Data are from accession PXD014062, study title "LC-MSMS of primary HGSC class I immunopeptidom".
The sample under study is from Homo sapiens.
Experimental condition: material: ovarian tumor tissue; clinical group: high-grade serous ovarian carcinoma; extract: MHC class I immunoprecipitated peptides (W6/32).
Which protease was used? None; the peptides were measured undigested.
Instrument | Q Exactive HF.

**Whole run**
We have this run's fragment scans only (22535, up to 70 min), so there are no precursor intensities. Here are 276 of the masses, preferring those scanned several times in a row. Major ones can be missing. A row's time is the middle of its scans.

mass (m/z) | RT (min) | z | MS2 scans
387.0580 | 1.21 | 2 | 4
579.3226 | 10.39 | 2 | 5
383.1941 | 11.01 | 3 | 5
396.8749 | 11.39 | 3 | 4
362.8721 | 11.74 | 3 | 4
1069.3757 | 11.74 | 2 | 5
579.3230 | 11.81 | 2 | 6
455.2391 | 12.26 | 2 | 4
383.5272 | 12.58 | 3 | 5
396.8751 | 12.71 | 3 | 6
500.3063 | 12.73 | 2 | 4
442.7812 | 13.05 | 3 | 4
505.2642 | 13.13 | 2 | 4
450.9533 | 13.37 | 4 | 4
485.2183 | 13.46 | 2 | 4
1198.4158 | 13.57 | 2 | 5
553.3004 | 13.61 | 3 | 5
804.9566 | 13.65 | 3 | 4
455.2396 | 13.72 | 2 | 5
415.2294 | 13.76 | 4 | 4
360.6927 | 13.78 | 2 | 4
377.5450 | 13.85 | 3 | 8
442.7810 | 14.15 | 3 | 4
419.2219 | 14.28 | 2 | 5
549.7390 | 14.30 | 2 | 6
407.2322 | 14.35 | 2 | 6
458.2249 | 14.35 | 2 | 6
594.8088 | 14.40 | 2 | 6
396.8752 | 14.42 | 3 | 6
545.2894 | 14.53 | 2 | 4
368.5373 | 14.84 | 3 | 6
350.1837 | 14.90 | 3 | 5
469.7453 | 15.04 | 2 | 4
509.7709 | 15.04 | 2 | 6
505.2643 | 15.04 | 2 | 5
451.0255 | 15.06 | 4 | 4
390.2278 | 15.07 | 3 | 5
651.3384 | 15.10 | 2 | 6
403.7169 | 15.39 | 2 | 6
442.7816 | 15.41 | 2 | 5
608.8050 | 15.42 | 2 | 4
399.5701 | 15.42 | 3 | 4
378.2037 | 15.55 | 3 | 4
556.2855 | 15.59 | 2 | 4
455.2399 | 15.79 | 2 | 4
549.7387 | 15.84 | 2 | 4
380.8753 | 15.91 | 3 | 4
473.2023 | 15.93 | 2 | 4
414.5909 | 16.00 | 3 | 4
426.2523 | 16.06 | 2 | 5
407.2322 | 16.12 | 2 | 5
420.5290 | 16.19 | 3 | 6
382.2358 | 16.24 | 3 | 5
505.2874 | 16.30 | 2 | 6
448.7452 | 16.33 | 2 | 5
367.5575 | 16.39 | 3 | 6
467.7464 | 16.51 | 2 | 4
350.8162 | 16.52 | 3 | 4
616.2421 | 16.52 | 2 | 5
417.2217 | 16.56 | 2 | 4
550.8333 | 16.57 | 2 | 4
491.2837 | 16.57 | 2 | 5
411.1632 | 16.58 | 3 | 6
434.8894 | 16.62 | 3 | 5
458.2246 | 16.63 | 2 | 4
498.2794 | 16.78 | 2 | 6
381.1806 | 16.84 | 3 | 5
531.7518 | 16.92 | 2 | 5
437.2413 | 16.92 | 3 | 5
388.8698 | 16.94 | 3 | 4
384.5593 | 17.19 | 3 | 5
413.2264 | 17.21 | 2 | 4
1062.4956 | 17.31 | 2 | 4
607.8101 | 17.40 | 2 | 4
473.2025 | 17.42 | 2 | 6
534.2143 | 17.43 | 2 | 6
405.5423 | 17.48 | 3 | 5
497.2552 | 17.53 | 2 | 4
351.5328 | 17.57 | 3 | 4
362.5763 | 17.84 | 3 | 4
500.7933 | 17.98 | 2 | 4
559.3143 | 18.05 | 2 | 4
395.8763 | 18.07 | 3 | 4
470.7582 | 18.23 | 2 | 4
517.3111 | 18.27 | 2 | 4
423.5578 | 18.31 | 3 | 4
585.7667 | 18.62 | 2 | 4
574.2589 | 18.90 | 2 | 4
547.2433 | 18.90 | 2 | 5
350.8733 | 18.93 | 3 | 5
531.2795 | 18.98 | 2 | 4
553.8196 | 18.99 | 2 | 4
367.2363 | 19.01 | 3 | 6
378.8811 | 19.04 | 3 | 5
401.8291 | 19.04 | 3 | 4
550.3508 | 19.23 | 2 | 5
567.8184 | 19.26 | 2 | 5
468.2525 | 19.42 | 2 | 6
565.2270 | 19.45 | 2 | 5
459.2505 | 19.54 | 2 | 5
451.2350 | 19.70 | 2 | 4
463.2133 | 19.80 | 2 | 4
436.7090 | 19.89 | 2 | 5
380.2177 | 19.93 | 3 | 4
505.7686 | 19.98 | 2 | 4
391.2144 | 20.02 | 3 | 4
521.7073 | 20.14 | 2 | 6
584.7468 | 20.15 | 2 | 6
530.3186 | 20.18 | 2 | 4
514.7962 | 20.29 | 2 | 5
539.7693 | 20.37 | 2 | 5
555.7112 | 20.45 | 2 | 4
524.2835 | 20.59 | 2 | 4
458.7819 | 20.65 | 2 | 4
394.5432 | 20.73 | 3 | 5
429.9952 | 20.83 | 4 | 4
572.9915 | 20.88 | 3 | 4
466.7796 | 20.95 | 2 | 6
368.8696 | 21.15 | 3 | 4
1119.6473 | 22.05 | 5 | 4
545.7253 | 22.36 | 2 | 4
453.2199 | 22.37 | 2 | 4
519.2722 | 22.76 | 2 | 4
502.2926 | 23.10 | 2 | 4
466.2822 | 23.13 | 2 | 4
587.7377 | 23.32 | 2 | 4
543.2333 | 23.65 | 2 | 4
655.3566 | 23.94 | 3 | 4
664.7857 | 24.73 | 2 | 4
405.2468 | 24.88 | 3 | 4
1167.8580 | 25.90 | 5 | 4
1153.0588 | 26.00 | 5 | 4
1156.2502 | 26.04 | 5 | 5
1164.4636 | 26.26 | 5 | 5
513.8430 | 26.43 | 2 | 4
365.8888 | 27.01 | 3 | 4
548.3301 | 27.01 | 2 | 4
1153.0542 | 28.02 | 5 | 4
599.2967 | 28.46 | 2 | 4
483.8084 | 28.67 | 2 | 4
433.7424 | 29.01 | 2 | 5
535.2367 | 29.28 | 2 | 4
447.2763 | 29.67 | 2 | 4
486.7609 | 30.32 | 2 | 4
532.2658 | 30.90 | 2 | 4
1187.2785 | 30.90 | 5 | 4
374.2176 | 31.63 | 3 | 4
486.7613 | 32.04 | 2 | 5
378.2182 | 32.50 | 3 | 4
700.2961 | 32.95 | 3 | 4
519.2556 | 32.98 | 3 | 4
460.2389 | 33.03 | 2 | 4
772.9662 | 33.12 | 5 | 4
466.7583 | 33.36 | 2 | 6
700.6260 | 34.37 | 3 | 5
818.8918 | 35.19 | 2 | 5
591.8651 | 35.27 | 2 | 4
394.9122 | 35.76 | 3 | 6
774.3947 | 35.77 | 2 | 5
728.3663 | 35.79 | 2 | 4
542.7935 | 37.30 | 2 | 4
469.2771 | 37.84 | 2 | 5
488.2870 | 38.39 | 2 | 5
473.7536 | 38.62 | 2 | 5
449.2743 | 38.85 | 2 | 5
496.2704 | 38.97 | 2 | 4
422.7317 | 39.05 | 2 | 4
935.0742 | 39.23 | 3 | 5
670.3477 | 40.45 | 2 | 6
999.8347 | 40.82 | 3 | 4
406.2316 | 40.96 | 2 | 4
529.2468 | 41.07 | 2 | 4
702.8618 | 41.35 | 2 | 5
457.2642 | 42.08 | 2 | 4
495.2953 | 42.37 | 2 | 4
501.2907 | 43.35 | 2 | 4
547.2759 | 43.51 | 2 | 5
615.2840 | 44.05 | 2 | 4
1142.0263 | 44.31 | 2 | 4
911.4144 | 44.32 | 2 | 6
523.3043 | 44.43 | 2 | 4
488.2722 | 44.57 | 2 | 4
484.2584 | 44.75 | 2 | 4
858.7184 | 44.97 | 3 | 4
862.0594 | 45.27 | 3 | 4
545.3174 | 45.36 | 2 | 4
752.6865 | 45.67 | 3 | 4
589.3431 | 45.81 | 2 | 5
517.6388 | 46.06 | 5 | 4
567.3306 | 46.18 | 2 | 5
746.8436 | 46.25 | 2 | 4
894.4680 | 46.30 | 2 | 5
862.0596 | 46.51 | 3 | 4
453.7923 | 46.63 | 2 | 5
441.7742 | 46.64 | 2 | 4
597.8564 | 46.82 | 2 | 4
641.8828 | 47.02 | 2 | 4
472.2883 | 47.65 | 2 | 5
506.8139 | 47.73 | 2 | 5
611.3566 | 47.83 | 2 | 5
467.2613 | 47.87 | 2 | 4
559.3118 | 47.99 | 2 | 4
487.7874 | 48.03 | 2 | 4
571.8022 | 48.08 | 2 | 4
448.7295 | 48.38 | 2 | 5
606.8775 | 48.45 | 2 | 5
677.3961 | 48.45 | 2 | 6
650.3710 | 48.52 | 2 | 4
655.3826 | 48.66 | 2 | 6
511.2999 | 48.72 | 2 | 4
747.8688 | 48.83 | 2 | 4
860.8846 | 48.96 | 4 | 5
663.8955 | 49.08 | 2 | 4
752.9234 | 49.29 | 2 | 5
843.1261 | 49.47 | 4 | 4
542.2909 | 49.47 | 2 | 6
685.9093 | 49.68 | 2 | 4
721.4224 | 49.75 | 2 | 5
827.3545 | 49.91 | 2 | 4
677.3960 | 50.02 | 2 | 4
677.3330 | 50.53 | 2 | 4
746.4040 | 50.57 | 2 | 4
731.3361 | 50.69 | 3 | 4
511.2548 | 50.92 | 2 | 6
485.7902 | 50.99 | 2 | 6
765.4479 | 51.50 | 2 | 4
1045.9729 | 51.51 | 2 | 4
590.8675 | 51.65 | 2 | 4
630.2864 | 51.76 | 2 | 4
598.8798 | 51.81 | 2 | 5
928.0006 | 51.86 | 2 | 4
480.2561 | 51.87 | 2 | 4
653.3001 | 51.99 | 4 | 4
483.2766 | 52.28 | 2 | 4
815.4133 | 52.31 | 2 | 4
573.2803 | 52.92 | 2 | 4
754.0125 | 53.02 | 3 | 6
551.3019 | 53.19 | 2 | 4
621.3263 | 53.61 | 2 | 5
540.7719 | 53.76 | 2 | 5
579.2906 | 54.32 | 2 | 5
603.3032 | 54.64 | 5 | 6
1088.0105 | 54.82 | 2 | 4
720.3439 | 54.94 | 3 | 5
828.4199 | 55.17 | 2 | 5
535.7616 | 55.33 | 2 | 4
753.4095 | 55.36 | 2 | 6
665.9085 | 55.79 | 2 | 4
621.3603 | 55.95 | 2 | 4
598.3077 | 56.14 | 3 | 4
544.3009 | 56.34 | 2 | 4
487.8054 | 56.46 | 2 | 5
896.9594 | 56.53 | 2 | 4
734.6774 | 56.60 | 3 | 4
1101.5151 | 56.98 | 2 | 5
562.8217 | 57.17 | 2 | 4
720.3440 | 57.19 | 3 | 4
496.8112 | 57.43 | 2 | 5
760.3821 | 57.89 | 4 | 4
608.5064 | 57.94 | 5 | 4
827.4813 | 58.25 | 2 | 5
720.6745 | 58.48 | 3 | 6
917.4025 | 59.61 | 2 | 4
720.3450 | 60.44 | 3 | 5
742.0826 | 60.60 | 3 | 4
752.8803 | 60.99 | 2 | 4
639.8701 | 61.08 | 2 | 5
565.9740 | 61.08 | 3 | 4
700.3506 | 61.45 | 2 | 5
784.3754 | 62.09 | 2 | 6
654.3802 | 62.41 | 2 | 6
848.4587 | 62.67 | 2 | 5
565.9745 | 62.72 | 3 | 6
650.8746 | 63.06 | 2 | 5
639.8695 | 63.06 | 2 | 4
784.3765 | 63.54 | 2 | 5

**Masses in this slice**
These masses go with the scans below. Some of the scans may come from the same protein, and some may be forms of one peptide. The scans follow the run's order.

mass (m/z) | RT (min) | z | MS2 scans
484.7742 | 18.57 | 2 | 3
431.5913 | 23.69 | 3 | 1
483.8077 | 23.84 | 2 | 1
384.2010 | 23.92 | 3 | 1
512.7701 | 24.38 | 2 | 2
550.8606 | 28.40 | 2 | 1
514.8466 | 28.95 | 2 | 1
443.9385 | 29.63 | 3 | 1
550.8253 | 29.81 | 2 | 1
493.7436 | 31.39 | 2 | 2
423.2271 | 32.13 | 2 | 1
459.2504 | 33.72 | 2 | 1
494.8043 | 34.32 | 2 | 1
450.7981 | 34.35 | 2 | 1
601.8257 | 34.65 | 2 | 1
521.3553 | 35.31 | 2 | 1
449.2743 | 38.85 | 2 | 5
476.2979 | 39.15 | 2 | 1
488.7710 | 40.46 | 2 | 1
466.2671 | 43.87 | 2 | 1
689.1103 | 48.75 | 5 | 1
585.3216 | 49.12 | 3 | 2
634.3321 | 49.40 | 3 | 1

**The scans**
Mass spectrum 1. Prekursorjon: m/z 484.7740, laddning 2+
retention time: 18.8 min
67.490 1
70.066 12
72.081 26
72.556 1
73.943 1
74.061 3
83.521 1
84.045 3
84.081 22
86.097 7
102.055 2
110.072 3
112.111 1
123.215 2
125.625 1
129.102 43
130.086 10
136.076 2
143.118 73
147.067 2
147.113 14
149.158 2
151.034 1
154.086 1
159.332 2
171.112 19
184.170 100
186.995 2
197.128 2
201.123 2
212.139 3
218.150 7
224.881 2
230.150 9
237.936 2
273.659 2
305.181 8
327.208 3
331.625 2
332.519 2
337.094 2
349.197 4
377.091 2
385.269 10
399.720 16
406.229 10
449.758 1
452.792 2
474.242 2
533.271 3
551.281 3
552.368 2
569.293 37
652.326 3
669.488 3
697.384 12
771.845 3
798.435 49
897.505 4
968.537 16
Marked peaks: 147.113 y1 | 218.150 y2 | 305.181 y3 | 406.229 y4 | 569.293 y5 | 697.384 y6 | 349.197 y6 2+ | 798.435 y7 | 399.720 y7 2+ | 897.505 y8 | 171.112 b2 | 129.102 y1-H2O | 130.086 y1-NH3 | 201.123 y2-NH3 | 551.281 y5-H2O | 143.118 a2 | 968.537 precursor | 212.139 int. TK-H2O | 230.150 int. TK | 72.081 imm(V) | 74.061 imm(T) | 84.081 imm(K-NH3) | 136.076 imm(Y)
ID: AVTKYTSAK (0.99)

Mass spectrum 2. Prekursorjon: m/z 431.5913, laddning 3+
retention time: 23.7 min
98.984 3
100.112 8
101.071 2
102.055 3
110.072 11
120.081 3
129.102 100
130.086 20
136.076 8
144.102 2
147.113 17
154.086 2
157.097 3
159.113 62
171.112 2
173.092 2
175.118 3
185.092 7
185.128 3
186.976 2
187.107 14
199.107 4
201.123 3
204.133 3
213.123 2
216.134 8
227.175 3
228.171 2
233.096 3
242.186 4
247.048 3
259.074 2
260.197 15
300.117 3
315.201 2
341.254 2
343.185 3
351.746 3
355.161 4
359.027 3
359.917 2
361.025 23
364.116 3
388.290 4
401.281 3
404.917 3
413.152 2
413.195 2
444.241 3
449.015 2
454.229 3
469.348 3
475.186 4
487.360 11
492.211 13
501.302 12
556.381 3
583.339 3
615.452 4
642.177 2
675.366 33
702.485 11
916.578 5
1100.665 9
Marked peaks: 147.113 y1 | 260.197 y2 | 388.290 y3 | 487.360 y4 | 615.452 y5 | 702.485 y6 | 351.746 y6 2+ | 401.281 y7 2+ | 916.578 y8 | 492.211 b4 | 129.102 y1-H2O | 130.086 y1-NH3 | 242.186 y2-H2O | 469.348 y4-H2O | 1100.665 y10-CH4SO | 213.123 b2-NH3 | 475.186 b4-NH3 | 315.201 int. VSK | 341.254 int. VKL | 364.116 int. TM[Oxidation]D
ID: KTM[Oxidation]DVSKVKLK (0.99)

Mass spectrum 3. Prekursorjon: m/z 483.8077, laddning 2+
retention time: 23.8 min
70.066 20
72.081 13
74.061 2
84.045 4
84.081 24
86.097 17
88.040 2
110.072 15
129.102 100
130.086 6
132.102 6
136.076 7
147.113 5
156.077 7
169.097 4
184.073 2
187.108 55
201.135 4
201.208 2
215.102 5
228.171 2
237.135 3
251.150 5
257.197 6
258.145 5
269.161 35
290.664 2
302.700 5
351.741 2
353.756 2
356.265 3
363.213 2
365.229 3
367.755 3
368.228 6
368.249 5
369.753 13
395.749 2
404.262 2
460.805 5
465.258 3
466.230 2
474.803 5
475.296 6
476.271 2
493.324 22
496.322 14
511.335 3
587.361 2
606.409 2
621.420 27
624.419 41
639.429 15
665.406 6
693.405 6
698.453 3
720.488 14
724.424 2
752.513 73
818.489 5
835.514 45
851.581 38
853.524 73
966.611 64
Marked peaks: 132.102 y1 | 269.161 y2 | 368.228 y3 | 496.322 y4 | 624.419 y5 | 752.513 y6 | 851.581 y7 | 215.102 b2 | 698.453 b6 | 835.514 b7 | 251.150 y2-H2O | 368.249 y6-NH3 2+ | 818.489 b7-NH3 | 88.040 a1 | 187.108 a2 | 474.803 precursor-H2O 2+ | 475.296 precursor-NH3 2+ | 966.611 precursor | 228.171 int. VK | 237.135 int. VH | 257.197 int. KK | 356.265 int. VKK | 365.229 int. KVH | 493.324 int. KKVH | 72.081 imm(V) | 84.081 imm(K-NH3) | 86.097 imm(L/I) | 110.072 imm(H)
ID: DVKKKVHL (0.99)

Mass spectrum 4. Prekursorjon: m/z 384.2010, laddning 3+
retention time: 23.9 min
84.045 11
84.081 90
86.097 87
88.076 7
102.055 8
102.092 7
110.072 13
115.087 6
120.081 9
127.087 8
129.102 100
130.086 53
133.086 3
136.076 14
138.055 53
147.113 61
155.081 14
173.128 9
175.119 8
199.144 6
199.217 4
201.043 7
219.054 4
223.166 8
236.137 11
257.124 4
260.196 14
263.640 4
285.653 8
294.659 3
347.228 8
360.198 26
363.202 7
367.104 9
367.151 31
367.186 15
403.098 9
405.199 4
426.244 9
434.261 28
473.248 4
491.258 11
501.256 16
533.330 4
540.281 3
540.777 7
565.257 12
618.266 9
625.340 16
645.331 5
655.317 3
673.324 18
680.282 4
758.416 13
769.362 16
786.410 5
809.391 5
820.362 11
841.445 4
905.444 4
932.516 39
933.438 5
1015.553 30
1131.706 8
Marked peaks: 147.113 y1 | 260.196 y2 | 347.228 y3 | 434.261 y4 | 533.330 y5 | 932.516 y8 | 540.281 y9 2+ | 618.266 b5 | 129.102 y1-H2O | 130.086 y1-NH3 | 1015.553 y9-CH4SO | 155.081 b2-CH4SO | 84.045 imm(E-H2O) | 84.081 imm(K-NH3) | 86.097 imm(L/I) | 102.055 imm(E)
ID: AM[Oxidation]NREVSSLK (0.99)

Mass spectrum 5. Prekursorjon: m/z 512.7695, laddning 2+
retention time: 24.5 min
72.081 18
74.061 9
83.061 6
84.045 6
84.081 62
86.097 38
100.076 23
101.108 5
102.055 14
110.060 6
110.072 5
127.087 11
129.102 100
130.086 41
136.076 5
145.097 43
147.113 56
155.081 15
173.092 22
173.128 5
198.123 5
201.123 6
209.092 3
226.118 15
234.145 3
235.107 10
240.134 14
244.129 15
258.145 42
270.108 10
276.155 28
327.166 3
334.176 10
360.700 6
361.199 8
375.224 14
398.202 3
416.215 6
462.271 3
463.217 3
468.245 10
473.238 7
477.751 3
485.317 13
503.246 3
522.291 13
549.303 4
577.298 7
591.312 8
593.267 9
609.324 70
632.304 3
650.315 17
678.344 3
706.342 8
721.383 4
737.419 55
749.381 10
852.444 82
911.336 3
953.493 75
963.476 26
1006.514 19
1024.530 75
Marked peaks: 147.113 y1 | 276.155 y2 | 375.224 y3 | 522.291 y4 | 609.324 y5 | 737.419 y6 | 852.444 y7 | 953.493 y8 | 173.092 b2 | 416.215 b4 | 503.246 b5 | 650.315 b6 | 749.381 b7 | 129.102 y1-H2O | 130.086 y1-NH3 | 258.145 y2-H2O | 591.312 y5-H2O | 360.700 y6-NH3 2+ | 468.245 y8-H2O 2+ | 155.081 b2-H2O | 270.108 b3-H2O | 398.202 b4-H2O | 632.304 b6-H2O | 145.097 a2 | 721.383 a7 | 1024.530 precursor | 235.107 int. SF | 244.129 int. DK | 334.176 int. SFV | 462.271 int. KSFV | 463.217 int. SFVE | 72.081 imm(V) | 74.061 imm(T) | 84.045 imm(E-H2O) | 84.081 imm(K-NH3) | 101.108 imm(K) | 102.055 imm(E)
ID: ATDKSFVEK (0.99)

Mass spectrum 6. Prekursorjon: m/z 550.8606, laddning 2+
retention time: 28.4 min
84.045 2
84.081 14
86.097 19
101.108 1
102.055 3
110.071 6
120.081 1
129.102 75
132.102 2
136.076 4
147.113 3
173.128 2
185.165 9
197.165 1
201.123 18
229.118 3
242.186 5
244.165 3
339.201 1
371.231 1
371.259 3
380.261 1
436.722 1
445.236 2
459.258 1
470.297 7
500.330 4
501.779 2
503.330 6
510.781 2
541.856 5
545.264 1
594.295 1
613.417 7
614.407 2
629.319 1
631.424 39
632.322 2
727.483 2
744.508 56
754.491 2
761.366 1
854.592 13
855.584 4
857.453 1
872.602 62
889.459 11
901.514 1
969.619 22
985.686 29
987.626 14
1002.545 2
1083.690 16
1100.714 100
Marked peaks: 132.102 y1 | 503.330 y4 | 631.424 y5 | 744.508 y6 | 872.602 y7 | 985.686 y8 | 229.118 b2 | 470.297 b4 | 754.491 b6 | 969.619 b8 | 242.186 y2-H2O | 613.417 y5-H2O | 727.483 y6-NH3 | 854.592 y7-H2O | 855.584 y7-NH3 | 339.201 b3-H2O | 201.123 a2 | 541.856 precursor-H2O 2+ | 1100.714 precursor | 500.330 int. KRSK | 84.081 imm(K-NH3) | 86.097 imm(L/I) | 101.108 imm(K)
ID: DLKIKRSKL (0.99)

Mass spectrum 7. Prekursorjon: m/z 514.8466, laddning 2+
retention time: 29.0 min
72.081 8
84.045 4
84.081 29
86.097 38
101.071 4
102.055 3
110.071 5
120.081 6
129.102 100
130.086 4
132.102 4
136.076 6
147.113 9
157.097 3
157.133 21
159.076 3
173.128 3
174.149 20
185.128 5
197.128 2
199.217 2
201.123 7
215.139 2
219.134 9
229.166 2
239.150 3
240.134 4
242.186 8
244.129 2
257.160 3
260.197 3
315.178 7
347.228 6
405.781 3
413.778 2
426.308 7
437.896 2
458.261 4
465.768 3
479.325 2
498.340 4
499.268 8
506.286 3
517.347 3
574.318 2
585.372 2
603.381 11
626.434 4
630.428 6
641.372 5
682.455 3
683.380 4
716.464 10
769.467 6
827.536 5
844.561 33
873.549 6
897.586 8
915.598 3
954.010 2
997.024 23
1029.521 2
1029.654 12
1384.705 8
Marked peaks: 147.113 y1 | 260.197 y2 | 347.228 y3 | 603.381 y5 | 716.464 y6 | 844.561 y7 | 479.325 y8 2+ | 185.128 b2 | 426.308 b4 | 682.455 b6 | 129.102 y1-H2O | 130.086 y1-NH3 | 242.186 y2-H2O | 458.261 y4-NH3 | 585.372 y5-H2O | 827.536 y7-NH3 | 413.778 y7-H2O 2+ | 157.133 a2 | 498.340 int. KLKQ | 84.045 imm(Q-NH3) | 84.081 imm(K-NH3) | 86.097 imm(L/I) | 101.071 imm(Q)
ID: ALKLKQSLK (0.99)

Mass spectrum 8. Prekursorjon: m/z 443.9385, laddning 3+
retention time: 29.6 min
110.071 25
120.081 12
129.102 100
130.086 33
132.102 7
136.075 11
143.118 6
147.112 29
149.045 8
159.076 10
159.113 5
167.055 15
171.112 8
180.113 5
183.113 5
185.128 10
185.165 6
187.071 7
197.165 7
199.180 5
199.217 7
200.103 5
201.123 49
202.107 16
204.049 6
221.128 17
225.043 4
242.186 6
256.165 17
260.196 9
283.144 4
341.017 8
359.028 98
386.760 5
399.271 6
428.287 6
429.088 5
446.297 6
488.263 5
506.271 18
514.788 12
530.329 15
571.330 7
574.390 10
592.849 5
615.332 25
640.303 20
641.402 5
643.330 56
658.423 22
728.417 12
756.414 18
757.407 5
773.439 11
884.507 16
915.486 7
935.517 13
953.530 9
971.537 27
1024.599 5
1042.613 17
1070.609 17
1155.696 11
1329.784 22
Marked peaks: 147.112 y1 | 260.196 y2 | 446.297 y4 | 574.390 y5 | 506.271 b4 | 643.330 b5 | 756.414 b6 | 884.507 b7 | 971.537 b8 | 1070.609 b9 | 129.102 y1-H2O | 130.086 y1-NH3 | 242.186 y2-H2O | 428.287 y4-H2O | 1155.696 y10-H2O | 120.081 b2-NH3 2+ | 488.263 b4-H2O | 953.530 b8-H2O | 615.332 a5 | 728.417 a6 | 1042.613 a9 | 110.071 imm(H) | 136.075 imm(Y)
ID: RVYSHLKSVLK (0.99)

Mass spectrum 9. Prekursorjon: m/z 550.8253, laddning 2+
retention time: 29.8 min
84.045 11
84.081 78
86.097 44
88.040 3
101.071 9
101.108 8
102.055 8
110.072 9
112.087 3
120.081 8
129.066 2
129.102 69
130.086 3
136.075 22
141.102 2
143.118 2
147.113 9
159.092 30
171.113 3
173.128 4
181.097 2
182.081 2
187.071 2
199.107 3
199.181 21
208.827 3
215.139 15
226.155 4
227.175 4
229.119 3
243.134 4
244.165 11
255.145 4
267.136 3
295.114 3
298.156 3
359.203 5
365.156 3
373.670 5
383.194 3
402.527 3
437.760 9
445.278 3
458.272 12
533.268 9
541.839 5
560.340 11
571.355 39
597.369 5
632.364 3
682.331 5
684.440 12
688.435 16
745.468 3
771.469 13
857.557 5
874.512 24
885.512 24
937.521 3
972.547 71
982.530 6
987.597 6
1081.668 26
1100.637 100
Marked peaks: 359.203 y3 | 458.272 y4 | 571.355 y5 | 684.440 y6 | 771.469 y7 | 885.512 y8 | 972.547 y9 | 255.145 y2-NH3 | 199.107 b2-NH3 | 101.108 a1 | 1100.637 precursor | 84.081 imm(K-NH3) | 86.097 imm(L/I) | 112.087 imm(R-NH3)
ID: KSNSIIVSPR (0.99)

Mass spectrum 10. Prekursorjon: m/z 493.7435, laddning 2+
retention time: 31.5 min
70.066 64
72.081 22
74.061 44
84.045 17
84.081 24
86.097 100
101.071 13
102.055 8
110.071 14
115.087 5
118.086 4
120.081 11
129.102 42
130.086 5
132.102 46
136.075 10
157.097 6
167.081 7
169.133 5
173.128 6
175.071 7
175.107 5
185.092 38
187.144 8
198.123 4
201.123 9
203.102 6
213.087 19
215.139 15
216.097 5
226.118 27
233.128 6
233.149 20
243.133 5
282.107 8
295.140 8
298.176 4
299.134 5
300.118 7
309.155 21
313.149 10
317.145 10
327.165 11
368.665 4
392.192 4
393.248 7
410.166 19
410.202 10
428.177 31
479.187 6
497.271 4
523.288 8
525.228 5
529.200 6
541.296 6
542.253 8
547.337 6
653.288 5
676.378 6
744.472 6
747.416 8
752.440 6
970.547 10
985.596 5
Marked peaks: 132.102 y1 | 233.149 y2 | 213.087 b2 | 300.118 b3 | 428.177 b4 | 525.228 b5 | 653.288 b6 | 215.139 y2-H2O | 541.296 y5-H2O | 282.107 b3-H2O | 410.166 b4-H2O | 185.092 a2 | 175.107 int. TT-CO | 198.123 int. QP-CO | 203.102 int. TT | 216.097 int. SQ | 226.118 int. QP | 295.140 int. PSQ-H2O | 309.155 int. PQT-H2O | 313.149 int. PSQ | 327.165 int. PQT | 410.202 int. PSQP | 70.066 imm(P) | 74.061 imm(T) | 84.045 imm(Q-NH3) | 86.097 imm(L/I) | 101.071 imm(Q)
ID: DPSQPQTTI (0.99)

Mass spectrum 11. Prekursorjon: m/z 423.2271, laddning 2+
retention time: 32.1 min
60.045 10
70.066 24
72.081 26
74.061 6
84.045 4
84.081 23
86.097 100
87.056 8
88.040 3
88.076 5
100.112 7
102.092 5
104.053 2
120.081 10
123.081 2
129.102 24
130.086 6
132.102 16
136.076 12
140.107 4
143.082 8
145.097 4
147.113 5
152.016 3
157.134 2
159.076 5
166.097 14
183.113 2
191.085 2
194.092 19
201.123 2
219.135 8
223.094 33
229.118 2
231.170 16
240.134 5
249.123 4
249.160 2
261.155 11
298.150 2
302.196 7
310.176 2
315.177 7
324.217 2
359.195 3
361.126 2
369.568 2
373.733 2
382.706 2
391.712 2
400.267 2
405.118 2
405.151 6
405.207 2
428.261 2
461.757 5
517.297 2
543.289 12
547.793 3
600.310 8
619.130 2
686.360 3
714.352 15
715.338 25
Marked peaks: 132.102 y1 | 159.076 b2 | 315.177 b3 | 428.261 b4 | 543.289 b5 | 600.310 b6 | 714.352 b7 | 229.118 y2-NH3 | 298.150 b3-NH3 | 60.045 a1 | 400.267 a4 | 686.360 a7 | 86.097 imm(L/I) | 87.056 imm(N) | 88.040 imm(D)
ID: SARIDGNL (0.99)

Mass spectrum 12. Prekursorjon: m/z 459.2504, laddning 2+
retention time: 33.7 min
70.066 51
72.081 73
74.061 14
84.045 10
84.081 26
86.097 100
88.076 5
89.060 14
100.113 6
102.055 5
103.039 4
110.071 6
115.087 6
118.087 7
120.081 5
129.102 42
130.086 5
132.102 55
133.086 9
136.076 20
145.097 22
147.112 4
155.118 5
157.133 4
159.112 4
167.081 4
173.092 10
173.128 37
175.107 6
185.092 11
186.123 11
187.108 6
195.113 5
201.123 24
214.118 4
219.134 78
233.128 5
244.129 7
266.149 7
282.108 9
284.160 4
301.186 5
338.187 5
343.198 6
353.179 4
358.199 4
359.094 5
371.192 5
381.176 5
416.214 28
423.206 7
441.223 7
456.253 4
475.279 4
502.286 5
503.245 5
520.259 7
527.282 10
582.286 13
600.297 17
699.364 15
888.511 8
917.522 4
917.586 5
Marked peaks: 132.102 y1 | 219.134 y2 | 502.286 y5 | 173.092 b2 | 301.186 b3 | 416.214 b4 | 600.297 b6 | 699.364 b7 | 201.123 y2-H2O | 284.160 b3-NH3 | 582.286 b6-H2O | 74.061 a1 | 145.097 a2 | 159.112 int. SV-CO | 167.081 int. PS-H2O | 185.092 int. PS | 187.108 int. SV | 244.129 int. KD | 371.192 int. PSVS | 70.066 imm(P) | 72.081 imm(V) | 84.081 imm(K-NH3) | 86.097 imm(L/I)
ID: TAKDPSVSI (0.99)

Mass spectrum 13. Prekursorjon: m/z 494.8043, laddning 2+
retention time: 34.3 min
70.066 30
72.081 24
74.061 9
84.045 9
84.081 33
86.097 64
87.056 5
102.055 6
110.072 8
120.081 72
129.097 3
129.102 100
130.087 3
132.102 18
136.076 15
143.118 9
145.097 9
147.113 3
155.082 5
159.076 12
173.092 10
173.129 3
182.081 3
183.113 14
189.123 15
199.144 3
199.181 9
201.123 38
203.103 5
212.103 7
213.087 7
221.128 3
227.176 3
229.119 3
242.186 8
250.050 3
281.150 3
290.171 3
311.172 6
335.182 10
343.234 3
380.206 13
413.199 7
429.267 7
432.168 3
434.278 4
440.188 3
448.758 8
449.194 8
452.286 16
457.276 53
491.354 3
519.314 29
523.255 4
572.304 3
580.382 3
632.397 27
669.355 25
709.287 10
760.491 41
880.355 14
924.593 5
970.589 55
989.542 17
Marked peaks: 132.102 y1 | 189.123 y2 | 290.171 y3 | 519.314 y5 | 632.397 y6 | 760.491 y7 | 229.119 b2 | 452.286 b4-H2O | 580.382 b5-H2O | 102.055 a1 | 201.123 a2 | 343.234 int. LKT | 72.081 imm(V) | 74.061 imm(T) | 84.045 imm(E-H2O) | 84.081 imm(K-NH3) | 86.097 imm(L/I)
ID: EVKLKTTGL (0.99)

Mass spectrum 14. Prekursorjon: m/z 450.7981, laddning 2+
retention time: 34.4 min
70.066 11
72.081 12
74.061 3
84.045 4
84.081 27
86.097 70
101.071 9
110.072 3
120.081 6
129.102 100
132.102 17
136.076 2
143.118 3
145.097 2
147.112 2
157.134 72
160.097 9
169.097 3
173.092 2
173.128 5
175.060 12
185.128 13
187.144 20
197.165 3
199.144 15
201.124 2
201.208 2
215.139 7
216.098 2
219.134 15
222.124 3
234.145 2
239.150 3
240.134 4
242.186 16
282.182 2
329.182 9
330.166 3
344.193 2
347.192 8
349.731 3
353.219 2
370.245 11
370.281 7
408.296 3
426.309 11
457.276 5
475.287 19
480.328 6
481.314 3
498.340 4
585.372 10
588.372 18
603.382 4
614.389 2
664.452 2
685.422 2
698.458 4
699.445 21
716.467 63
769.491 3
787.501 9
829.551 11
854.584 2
Compared with scan 7, this peptide measures about 128.10 Da lighter. Recurring here: that scan's b2 and b4. Shifted by that mass: that scan's y2 to 132.102 (y1 here), y3 to 219.134 (y2 here), y5 to 475.287 (y4 here), y6 to 588.372 (y5 here), y7 to 716.467 (y6 here).
Marked peaks: 132.102 y1 | 219.134 y2 | 347.192 y3 | 475.287 y4 | 588.372 y5 | 716.467 y6 | 829.551 y7 | 185.128 b2 | 426.309 b4 | 769.491 b7 | 201.124 y2-H2O | 329.182 y3-H2O | 330.166 y3-NH3 | 457.276 y4-H2O | 698.458 y6-H2O | 699.445 y6-NH3 | 349.731 y6-H2O 2+ | 408.296 b4-H2O | 664.452 b6-H2O | 157.134 a2 | 216.098 int. QS | 242.186 int. LK | 344.193 int. KQS | 370.245 int. LKQ | 370.281 int. KLK | 498.340 int. KLKQ | 84.045 imm(Q-NH3) | 84.081 imm(K-NH3) | 86.097 imm(L/I) | 101.071 imm(Q)
ID: ALKLKQSL (0.99)

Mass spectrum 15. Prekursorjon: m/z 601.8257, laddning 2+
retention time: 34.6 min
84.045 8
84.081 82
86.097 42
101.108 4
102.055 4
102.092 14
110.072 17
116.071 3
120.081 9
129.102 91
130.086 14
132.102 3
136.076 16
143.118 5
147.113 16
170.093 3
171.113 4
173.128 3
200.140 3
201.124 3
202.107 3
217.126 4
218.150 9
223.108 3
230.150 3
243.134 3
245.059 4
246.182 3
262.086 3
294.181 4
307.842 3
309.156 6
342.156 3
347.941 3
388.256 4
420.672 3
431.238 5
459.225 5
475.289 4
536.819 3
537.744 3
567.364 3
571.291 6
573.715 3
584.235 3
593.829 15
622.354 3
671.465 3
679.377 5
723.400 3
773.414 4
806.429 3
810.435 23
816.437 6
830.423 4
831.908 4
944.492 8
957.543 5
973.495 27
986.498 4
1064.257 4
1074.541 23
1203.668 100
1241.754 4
Marked peaks: 147.113 y1 | 218.150 y2 | 388.256 y4 | 475.289 y5 | 622.354 y6 | 723.400 y7 | 810.435 y8 | 973.495 y9 | 1074.541 y10 | 230.150 b2 | 129.102 y1-H2O | 130.086 y1-NH3 | 200.140 y2-H2O | 201.124 y2-NH3 | 101.108 a1 | 84.081 imm(K-NH3) | 86.097 imm(L/I) | 120.081 imm(F) | 136.076 imm(Y)
ID: KTYSTFSGLAK (0.99)

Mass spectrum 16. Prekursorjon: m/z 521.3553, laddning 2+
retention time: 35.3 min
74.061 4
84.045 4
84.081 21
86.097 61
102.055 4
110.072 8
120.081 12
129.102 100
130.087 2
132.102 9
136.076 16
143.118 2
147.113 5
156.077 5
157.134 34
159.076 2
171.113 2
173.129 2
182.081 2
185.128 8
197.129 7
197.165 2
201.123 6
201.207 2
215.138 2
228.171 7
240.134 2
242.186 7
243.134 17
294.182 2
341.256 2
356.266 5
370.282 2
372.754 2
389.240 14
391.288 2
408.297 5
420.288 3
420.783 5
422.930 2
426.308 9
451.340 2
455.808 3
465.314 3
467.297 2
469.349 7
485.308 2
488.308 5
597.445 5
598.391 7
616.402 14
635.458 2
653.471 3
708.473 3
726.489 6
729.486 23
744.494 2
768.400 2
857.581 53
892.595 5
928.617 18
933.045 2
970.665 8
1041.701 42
Marked peaks: 132.102 y1 | 389.240 y3 | 488.308 y4 | 616.402 y5 | 729.486 y6 | 857.581 y7 | 970.665 y8 | 185.128 b2 | 426.308 b4 | 653.471 b6 | 391.288 b7 2+ | 455.808 b8 2+ | 243.134 y2-H2O | 598.391 y5-H2O | 420.288 y7-H2O 2+ | 420.783 y7-NH3 2+ | 408.297 b4-H2O | 635.458 b6-H2O | 892.595 b8-H2O | 157.134 a2 | 1041.701 precursor | 228.171 int. KV | 242.186 int. LK | 341.256 int. IKV | 356.266 int. KVK | 370.282 int. KIK | 469.349 int. KIKV | 485.308 int. KVKE | 84.045 imm(E-H2O) | 84.081 imm(K-NH3) | 86.097 imm(L/I) | 102.055 imm(E)
ID: ALKIKVKEI (0.99)

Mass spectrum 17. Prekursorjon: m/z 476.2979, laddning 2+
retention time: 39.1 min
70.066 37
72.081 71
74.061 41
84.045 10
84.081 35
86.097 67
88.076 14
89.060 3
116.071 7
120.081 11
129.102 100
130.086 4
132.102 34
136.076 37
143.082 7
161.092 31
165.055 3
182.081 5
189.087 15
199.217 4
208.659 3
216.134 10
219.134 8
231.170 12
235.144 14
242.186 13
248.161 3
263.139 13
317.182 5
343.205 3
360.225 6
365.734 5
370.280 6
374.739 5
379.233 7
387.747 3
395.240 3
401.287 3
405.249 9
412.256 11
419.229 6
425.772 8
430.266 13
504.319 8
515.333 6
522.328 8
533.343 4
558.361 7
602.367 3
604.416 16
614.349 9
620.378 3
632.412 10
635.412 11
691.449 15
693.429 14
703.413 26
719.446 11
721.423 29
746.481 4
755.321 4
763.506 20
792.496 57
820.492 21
Marked peaks: 132.102 y1 | 231.170 y2 | 522.328 y4 | 635.412 y5 | 763.506 y6 | 425.772 y7 2+ | 189.087 b2 | 317.182 b3 | 430.266 b4 | 558.361 b5 | 721.423 b6 | 820.492 b7 | 504.319 y4-H2O | 746.481 y6-NH3 | 412.256 b4-H2O | 703.413 b6-H2O | 74.061 a1 | 161.092 a2 | 693.429 a6 | 792.496 a7 | 216.134 int. SK | 235.144 int. YV-CO | 242.186 int. KL | 263.139 int. YV | 370.280 int. KLK | 405.249 int. LKY | 533.343 int. KLKY | 72.081 imm(V) | 84.081 imm(K-NH3) | 86.097 imm(L/I) | 136.076 imm(Y)
ID: TSKLKYVL (0.99)

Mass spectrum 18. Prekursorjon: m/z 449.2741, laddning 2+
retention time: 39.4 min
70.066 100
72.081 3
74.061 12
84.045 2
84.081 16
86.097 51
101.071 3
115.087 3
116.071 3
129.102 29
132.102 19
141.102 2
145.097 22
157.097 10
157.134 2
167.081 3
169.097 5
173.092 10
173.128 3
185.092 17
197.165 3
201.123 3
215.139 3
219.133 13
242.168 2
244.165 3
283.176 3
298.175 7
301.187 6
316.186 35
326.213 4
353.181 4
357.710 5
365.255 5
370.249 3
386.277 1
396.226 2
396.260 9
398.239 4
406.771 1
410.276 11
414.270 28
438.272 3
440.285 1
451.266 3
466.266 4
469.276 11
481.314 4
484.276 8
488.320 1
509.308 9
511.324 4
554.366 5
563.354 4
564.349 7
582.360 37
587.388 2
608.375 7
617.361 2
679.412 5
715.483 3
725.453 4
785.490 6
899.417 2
Marked peaks: 132.102 y1 | 219.133 y2 | 316.186 y3 | 484.276 y5 | 725.453 y7 | 173.092 b2 | 301.187 b3 | 414.270 b4 | 511.324 b5 | 582.360 b6 | 679.412 b7 | 201.123 y2-H2O | 298.175 y3-H2O | 466.266 y5-H2O | 283.176 b3-H2O | 396.260 b4-H2O | 564.349 b6-H2O | 74.061 a1 | 145.097 a2 | 386.277 a4 | 554.366 a6 | 141.102 int. PA-CO | 157.097 int. PS-CO | 167.081 int. PS-H2O | 169.097 int. PA | 185.092 int. PS | 353.181 int. PAPS | 410.276 int. AKLP | 70.066 imm(P) | 84.081 imm(K-NH3) | 86.097 imm(L/I)
ID: TAKLPAPSI (0.99)

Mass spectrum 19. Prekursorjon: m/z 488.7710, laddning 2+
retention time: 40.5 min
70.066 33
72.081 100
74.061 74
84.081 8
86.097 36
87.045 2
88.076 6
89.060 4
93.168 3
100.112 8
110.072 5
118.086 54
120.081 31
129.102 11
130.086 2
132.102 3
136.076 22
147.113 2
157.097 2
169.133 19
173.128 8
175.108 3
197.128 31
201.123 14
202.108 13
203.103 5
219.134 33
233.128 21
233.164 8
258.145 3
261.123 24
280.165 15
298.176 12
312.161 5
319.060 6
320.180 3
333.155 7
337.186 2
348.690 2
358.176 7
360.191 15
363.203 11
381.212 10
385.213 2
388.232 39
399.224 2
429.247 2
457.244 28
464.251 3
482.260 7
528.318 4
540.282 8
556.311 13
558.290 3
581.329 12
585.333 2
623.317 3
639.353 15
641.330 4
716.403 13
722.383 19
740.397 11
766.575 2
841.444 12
Marked peaks: 118.086 y1 | 219.134 y2 | 320.180 y3 | 197.128 b2 | 360.191 b3 | 457.244 b4 | 556.311 b5 | 201.123 y2-H2O | 639.353 b6-H2O | 740.397 b7-H2O | 841.444 b8-H2O | 169.133 a2 | 429.247 a4 | 528.318 a5 | 175.108 int. TT-CO | 203.103 int. TT | 233.128 int. PY-CO | 261.123 int. PY | 280.165 int. PVT-H2O | 298.176 int. PVT | 358.176 int. PYP | 399.224 int. PVTT | 558.290 int. PYPVT | 70.066 imm(P) | 72.081 imm(V) | 74.061 imm(T) | 136.076 imm(Y)
ID: VPYPVTTTV (0.99)

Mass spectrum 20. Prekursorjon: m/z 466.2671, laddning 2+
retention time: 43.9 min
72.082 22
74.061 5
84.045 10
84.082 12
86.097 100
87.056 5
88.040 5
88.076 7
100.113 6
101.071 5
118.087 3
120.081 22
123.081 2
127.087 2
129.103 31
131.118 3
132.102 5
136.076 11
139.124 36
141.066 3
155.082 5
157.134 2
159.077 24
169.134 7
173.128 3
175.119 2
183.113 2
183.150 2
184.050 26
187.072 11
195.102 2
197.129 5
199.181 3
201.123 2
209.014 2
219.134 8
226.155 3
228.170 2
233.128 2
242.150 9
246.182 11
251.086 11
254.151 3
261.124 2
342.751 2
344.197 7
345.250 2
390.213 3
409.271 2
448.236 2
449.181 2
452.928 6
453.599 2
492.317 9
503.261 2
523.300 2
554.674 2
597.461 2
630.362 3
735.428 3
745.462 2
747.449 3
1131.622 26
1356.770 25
Marked peaks: 118.087 y1 | 246.182 y2 | 345.250 y3 | 492.317 y4 | 745.462 y7 | 187.072 b2 | 228.170 y2-H2O | 88.040 a1 | 159.077 a2 | 254.151 int. GPV | 344.197 int. PVF | 72.082 imm(V) | 84.082 imm(K-NH3) | 120.081 imm(F)
ID: DAGPVFVKV (0.90)

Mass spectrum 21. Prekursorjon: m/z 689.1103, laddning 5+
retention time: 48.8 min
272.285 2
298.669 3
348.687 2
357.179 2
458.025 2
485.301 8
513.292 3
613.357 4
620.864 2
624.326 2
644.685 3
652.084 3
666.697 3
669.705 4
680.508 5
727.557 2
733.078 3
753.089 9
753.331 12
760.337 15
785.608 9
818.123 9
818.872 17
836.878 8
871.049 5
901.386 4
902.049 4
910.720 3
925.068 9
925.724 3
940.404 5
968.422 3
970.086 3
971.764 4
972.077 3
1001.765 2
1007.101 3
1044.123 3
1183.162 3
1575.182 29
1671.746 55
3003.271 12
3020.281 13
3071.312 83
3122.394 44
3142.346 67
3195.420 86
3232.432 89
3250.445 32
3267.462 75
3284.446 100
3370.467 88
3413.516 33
Marked peaks: no ion series assigned
ID: no peptide assigned

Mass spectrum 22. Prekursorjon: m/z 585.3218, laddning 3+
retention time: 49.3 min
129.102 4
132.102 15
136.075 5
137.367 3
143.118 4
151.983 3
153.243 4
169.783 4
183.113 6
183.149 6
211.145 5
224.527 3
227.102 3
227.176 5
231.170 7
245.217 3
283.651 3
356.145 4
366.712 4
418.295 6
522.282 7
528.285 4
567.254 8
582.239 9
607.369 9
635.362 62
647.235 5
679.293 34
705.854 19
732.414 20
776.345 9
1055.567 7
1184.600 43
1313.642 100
Marked peaks: 132.102 y1 | 231.170 y2 | 522.282 b4 | 635.362 b5 | 732.414 b6 | 366.712 b6 2+ | 1055.567 b9 | 528.285 b9 2+ | 1184.600 b10 | 1313.642 b11 | 705.854 b12 2+ | 607.369 a5 | 183.149 int. LP-CO | 211.145 int. LP | 227.102 int. PE | 356.145 int. PEE | 582.239 int. PPEEE | 679.293 int. PPPEEE
ID: IRDHLPPPEEEPLVL (0.99)

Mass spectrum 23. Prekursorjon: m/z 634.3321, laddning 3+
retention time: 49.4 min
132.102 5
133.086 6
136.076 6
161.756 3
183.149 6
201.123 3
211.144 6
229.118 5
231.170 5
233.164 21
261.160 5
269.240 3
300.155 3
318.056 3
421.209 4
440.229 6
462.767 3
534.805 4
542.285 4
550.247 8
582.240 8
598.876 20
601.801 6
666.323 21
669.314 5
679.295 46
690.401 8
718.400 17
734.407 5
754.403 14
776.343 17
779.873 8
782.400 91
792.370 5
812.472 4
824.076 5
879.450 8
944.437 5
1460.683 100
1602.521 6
Against scan 22, the neutral mass is about 147.03 Da heavier. Recurring here: scan 22's y1 and y2. Shifted by that mass, divided by the ion's charge: that scan's b4 to 669.314 (b5 here), b5 to 782.400 (b6 here), b6 to 879.450 (b7 here), b6 2+ to 440.229 (b7 2+ here), b9 2+ to 601.801 (b10 2+ here).
Marked peaks: 132.102 y1 | 231.170 y2 | 669.314 b5 | 782.400 b6 | 879.450 b7 | 440.229 b7 2+ | 601.801 b10 2+ | 666.323 b11 2+ | 1460.683 b12 | 718.400 b6-CH4SO | 754.403 a6 | 183.149 int. LP-CO | 211.144 int. LP | 421.209 int. PPPE | 550.247 int. PPPEE | 582.240 int. PPEEE | 679.295 int. PPPEEE
ID: M[Oxidation]IRDHLPPPEEEPLVL (0.98)

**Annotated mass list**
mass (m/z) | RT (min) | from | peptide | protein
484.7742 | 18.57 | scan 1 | AVTKYTSAK | H2BC12 (or a close relative)
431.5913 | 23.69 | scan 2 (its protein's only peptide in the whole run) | KTM[Oxidation]DVSKVKLK | REST (rests on one peptide)
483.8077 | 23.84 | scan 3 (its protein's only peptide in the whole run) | DVKKKVHL | PRIM1 (rests on one peptide)
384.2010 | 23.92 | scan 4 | AM[Oxidation]NREVSSLK | MYH9
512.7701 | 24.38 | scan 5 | ATDKSFVEK | MYH9 (or a close relative)
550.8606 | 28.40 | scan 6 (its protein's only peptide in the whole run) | DLKIKRSKL | ASCC3 (rests on one peptide)
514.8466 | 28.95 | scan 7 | ALKLKQSLK | CHTOP
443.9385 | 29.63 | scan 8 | RVYSHLKSVLK | INTS11
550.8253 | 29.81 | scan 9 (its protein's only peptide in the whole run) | KSNSIIVSPR | ERCC1 (rests on one peptide)
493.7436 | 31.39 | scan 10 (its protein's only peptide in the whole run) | DPSQPQTTI | EP300 (or a close relative) (rests on one peptide)
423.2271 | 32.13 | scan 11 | SARIDGNL | CYB5R3
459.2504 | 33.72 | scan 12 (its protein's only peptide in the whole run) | TAKDPSVSI | BOD1L1 (rests on one peptide)
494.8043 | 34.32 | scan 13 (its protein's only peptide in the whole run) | EVKLKTTGL | SRPK2 (rests on one peptide)
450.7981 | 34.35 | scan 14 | ALKLKQSL | CHTOP
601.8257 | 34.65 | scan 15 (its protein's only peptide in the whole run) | KTYSTFSGLAK | SNAI2 (rests on one peptide)
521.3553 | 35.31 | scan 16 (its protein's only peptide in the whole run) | ALKIKVKEI | SFRP2 (rests on one peptide)
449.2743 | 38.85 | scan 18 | TAKLPAPSI | LCP2
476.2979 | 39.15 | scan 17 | TSKLKYVL | YTHDC1
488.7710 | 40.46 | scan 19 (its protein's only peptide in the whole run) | VPYPVTTTV | CD36 (rests on one peptide)
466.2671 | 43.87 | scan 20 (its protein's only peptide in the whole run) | DAGPVFVKV | FN3K (rests on one peptide)
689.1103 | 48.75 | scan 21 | no label | -
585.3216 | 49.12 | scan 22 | IRDHLPPPEEEPLVL | CYB5R3
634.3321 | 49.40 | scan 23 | M[Oxidation]IRDHLPPPEEEPLVL | CYB5R3

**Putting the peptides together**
- Scans 4 and 5: 2 peptides of Myosin-9 (MYH9, P35579). These scans cover residues 537-545 and 1909-1918 of its 1960 residues. 1 of the peptides could also come from a close relative.
- Scans 7 and 14: 2 peptides of Chromatin target of PRMT1 protein (CHTOP, Q9Y3Y2). These scans cover residues 68-76 of its 248 residues.
- Scans 11, 22 and 23: 3 peptides of NADH-cytochrome b5 reductase 3 (CYB5R3, P00387). These scans cover residues 82-89 and 257-272 of its 301 residues.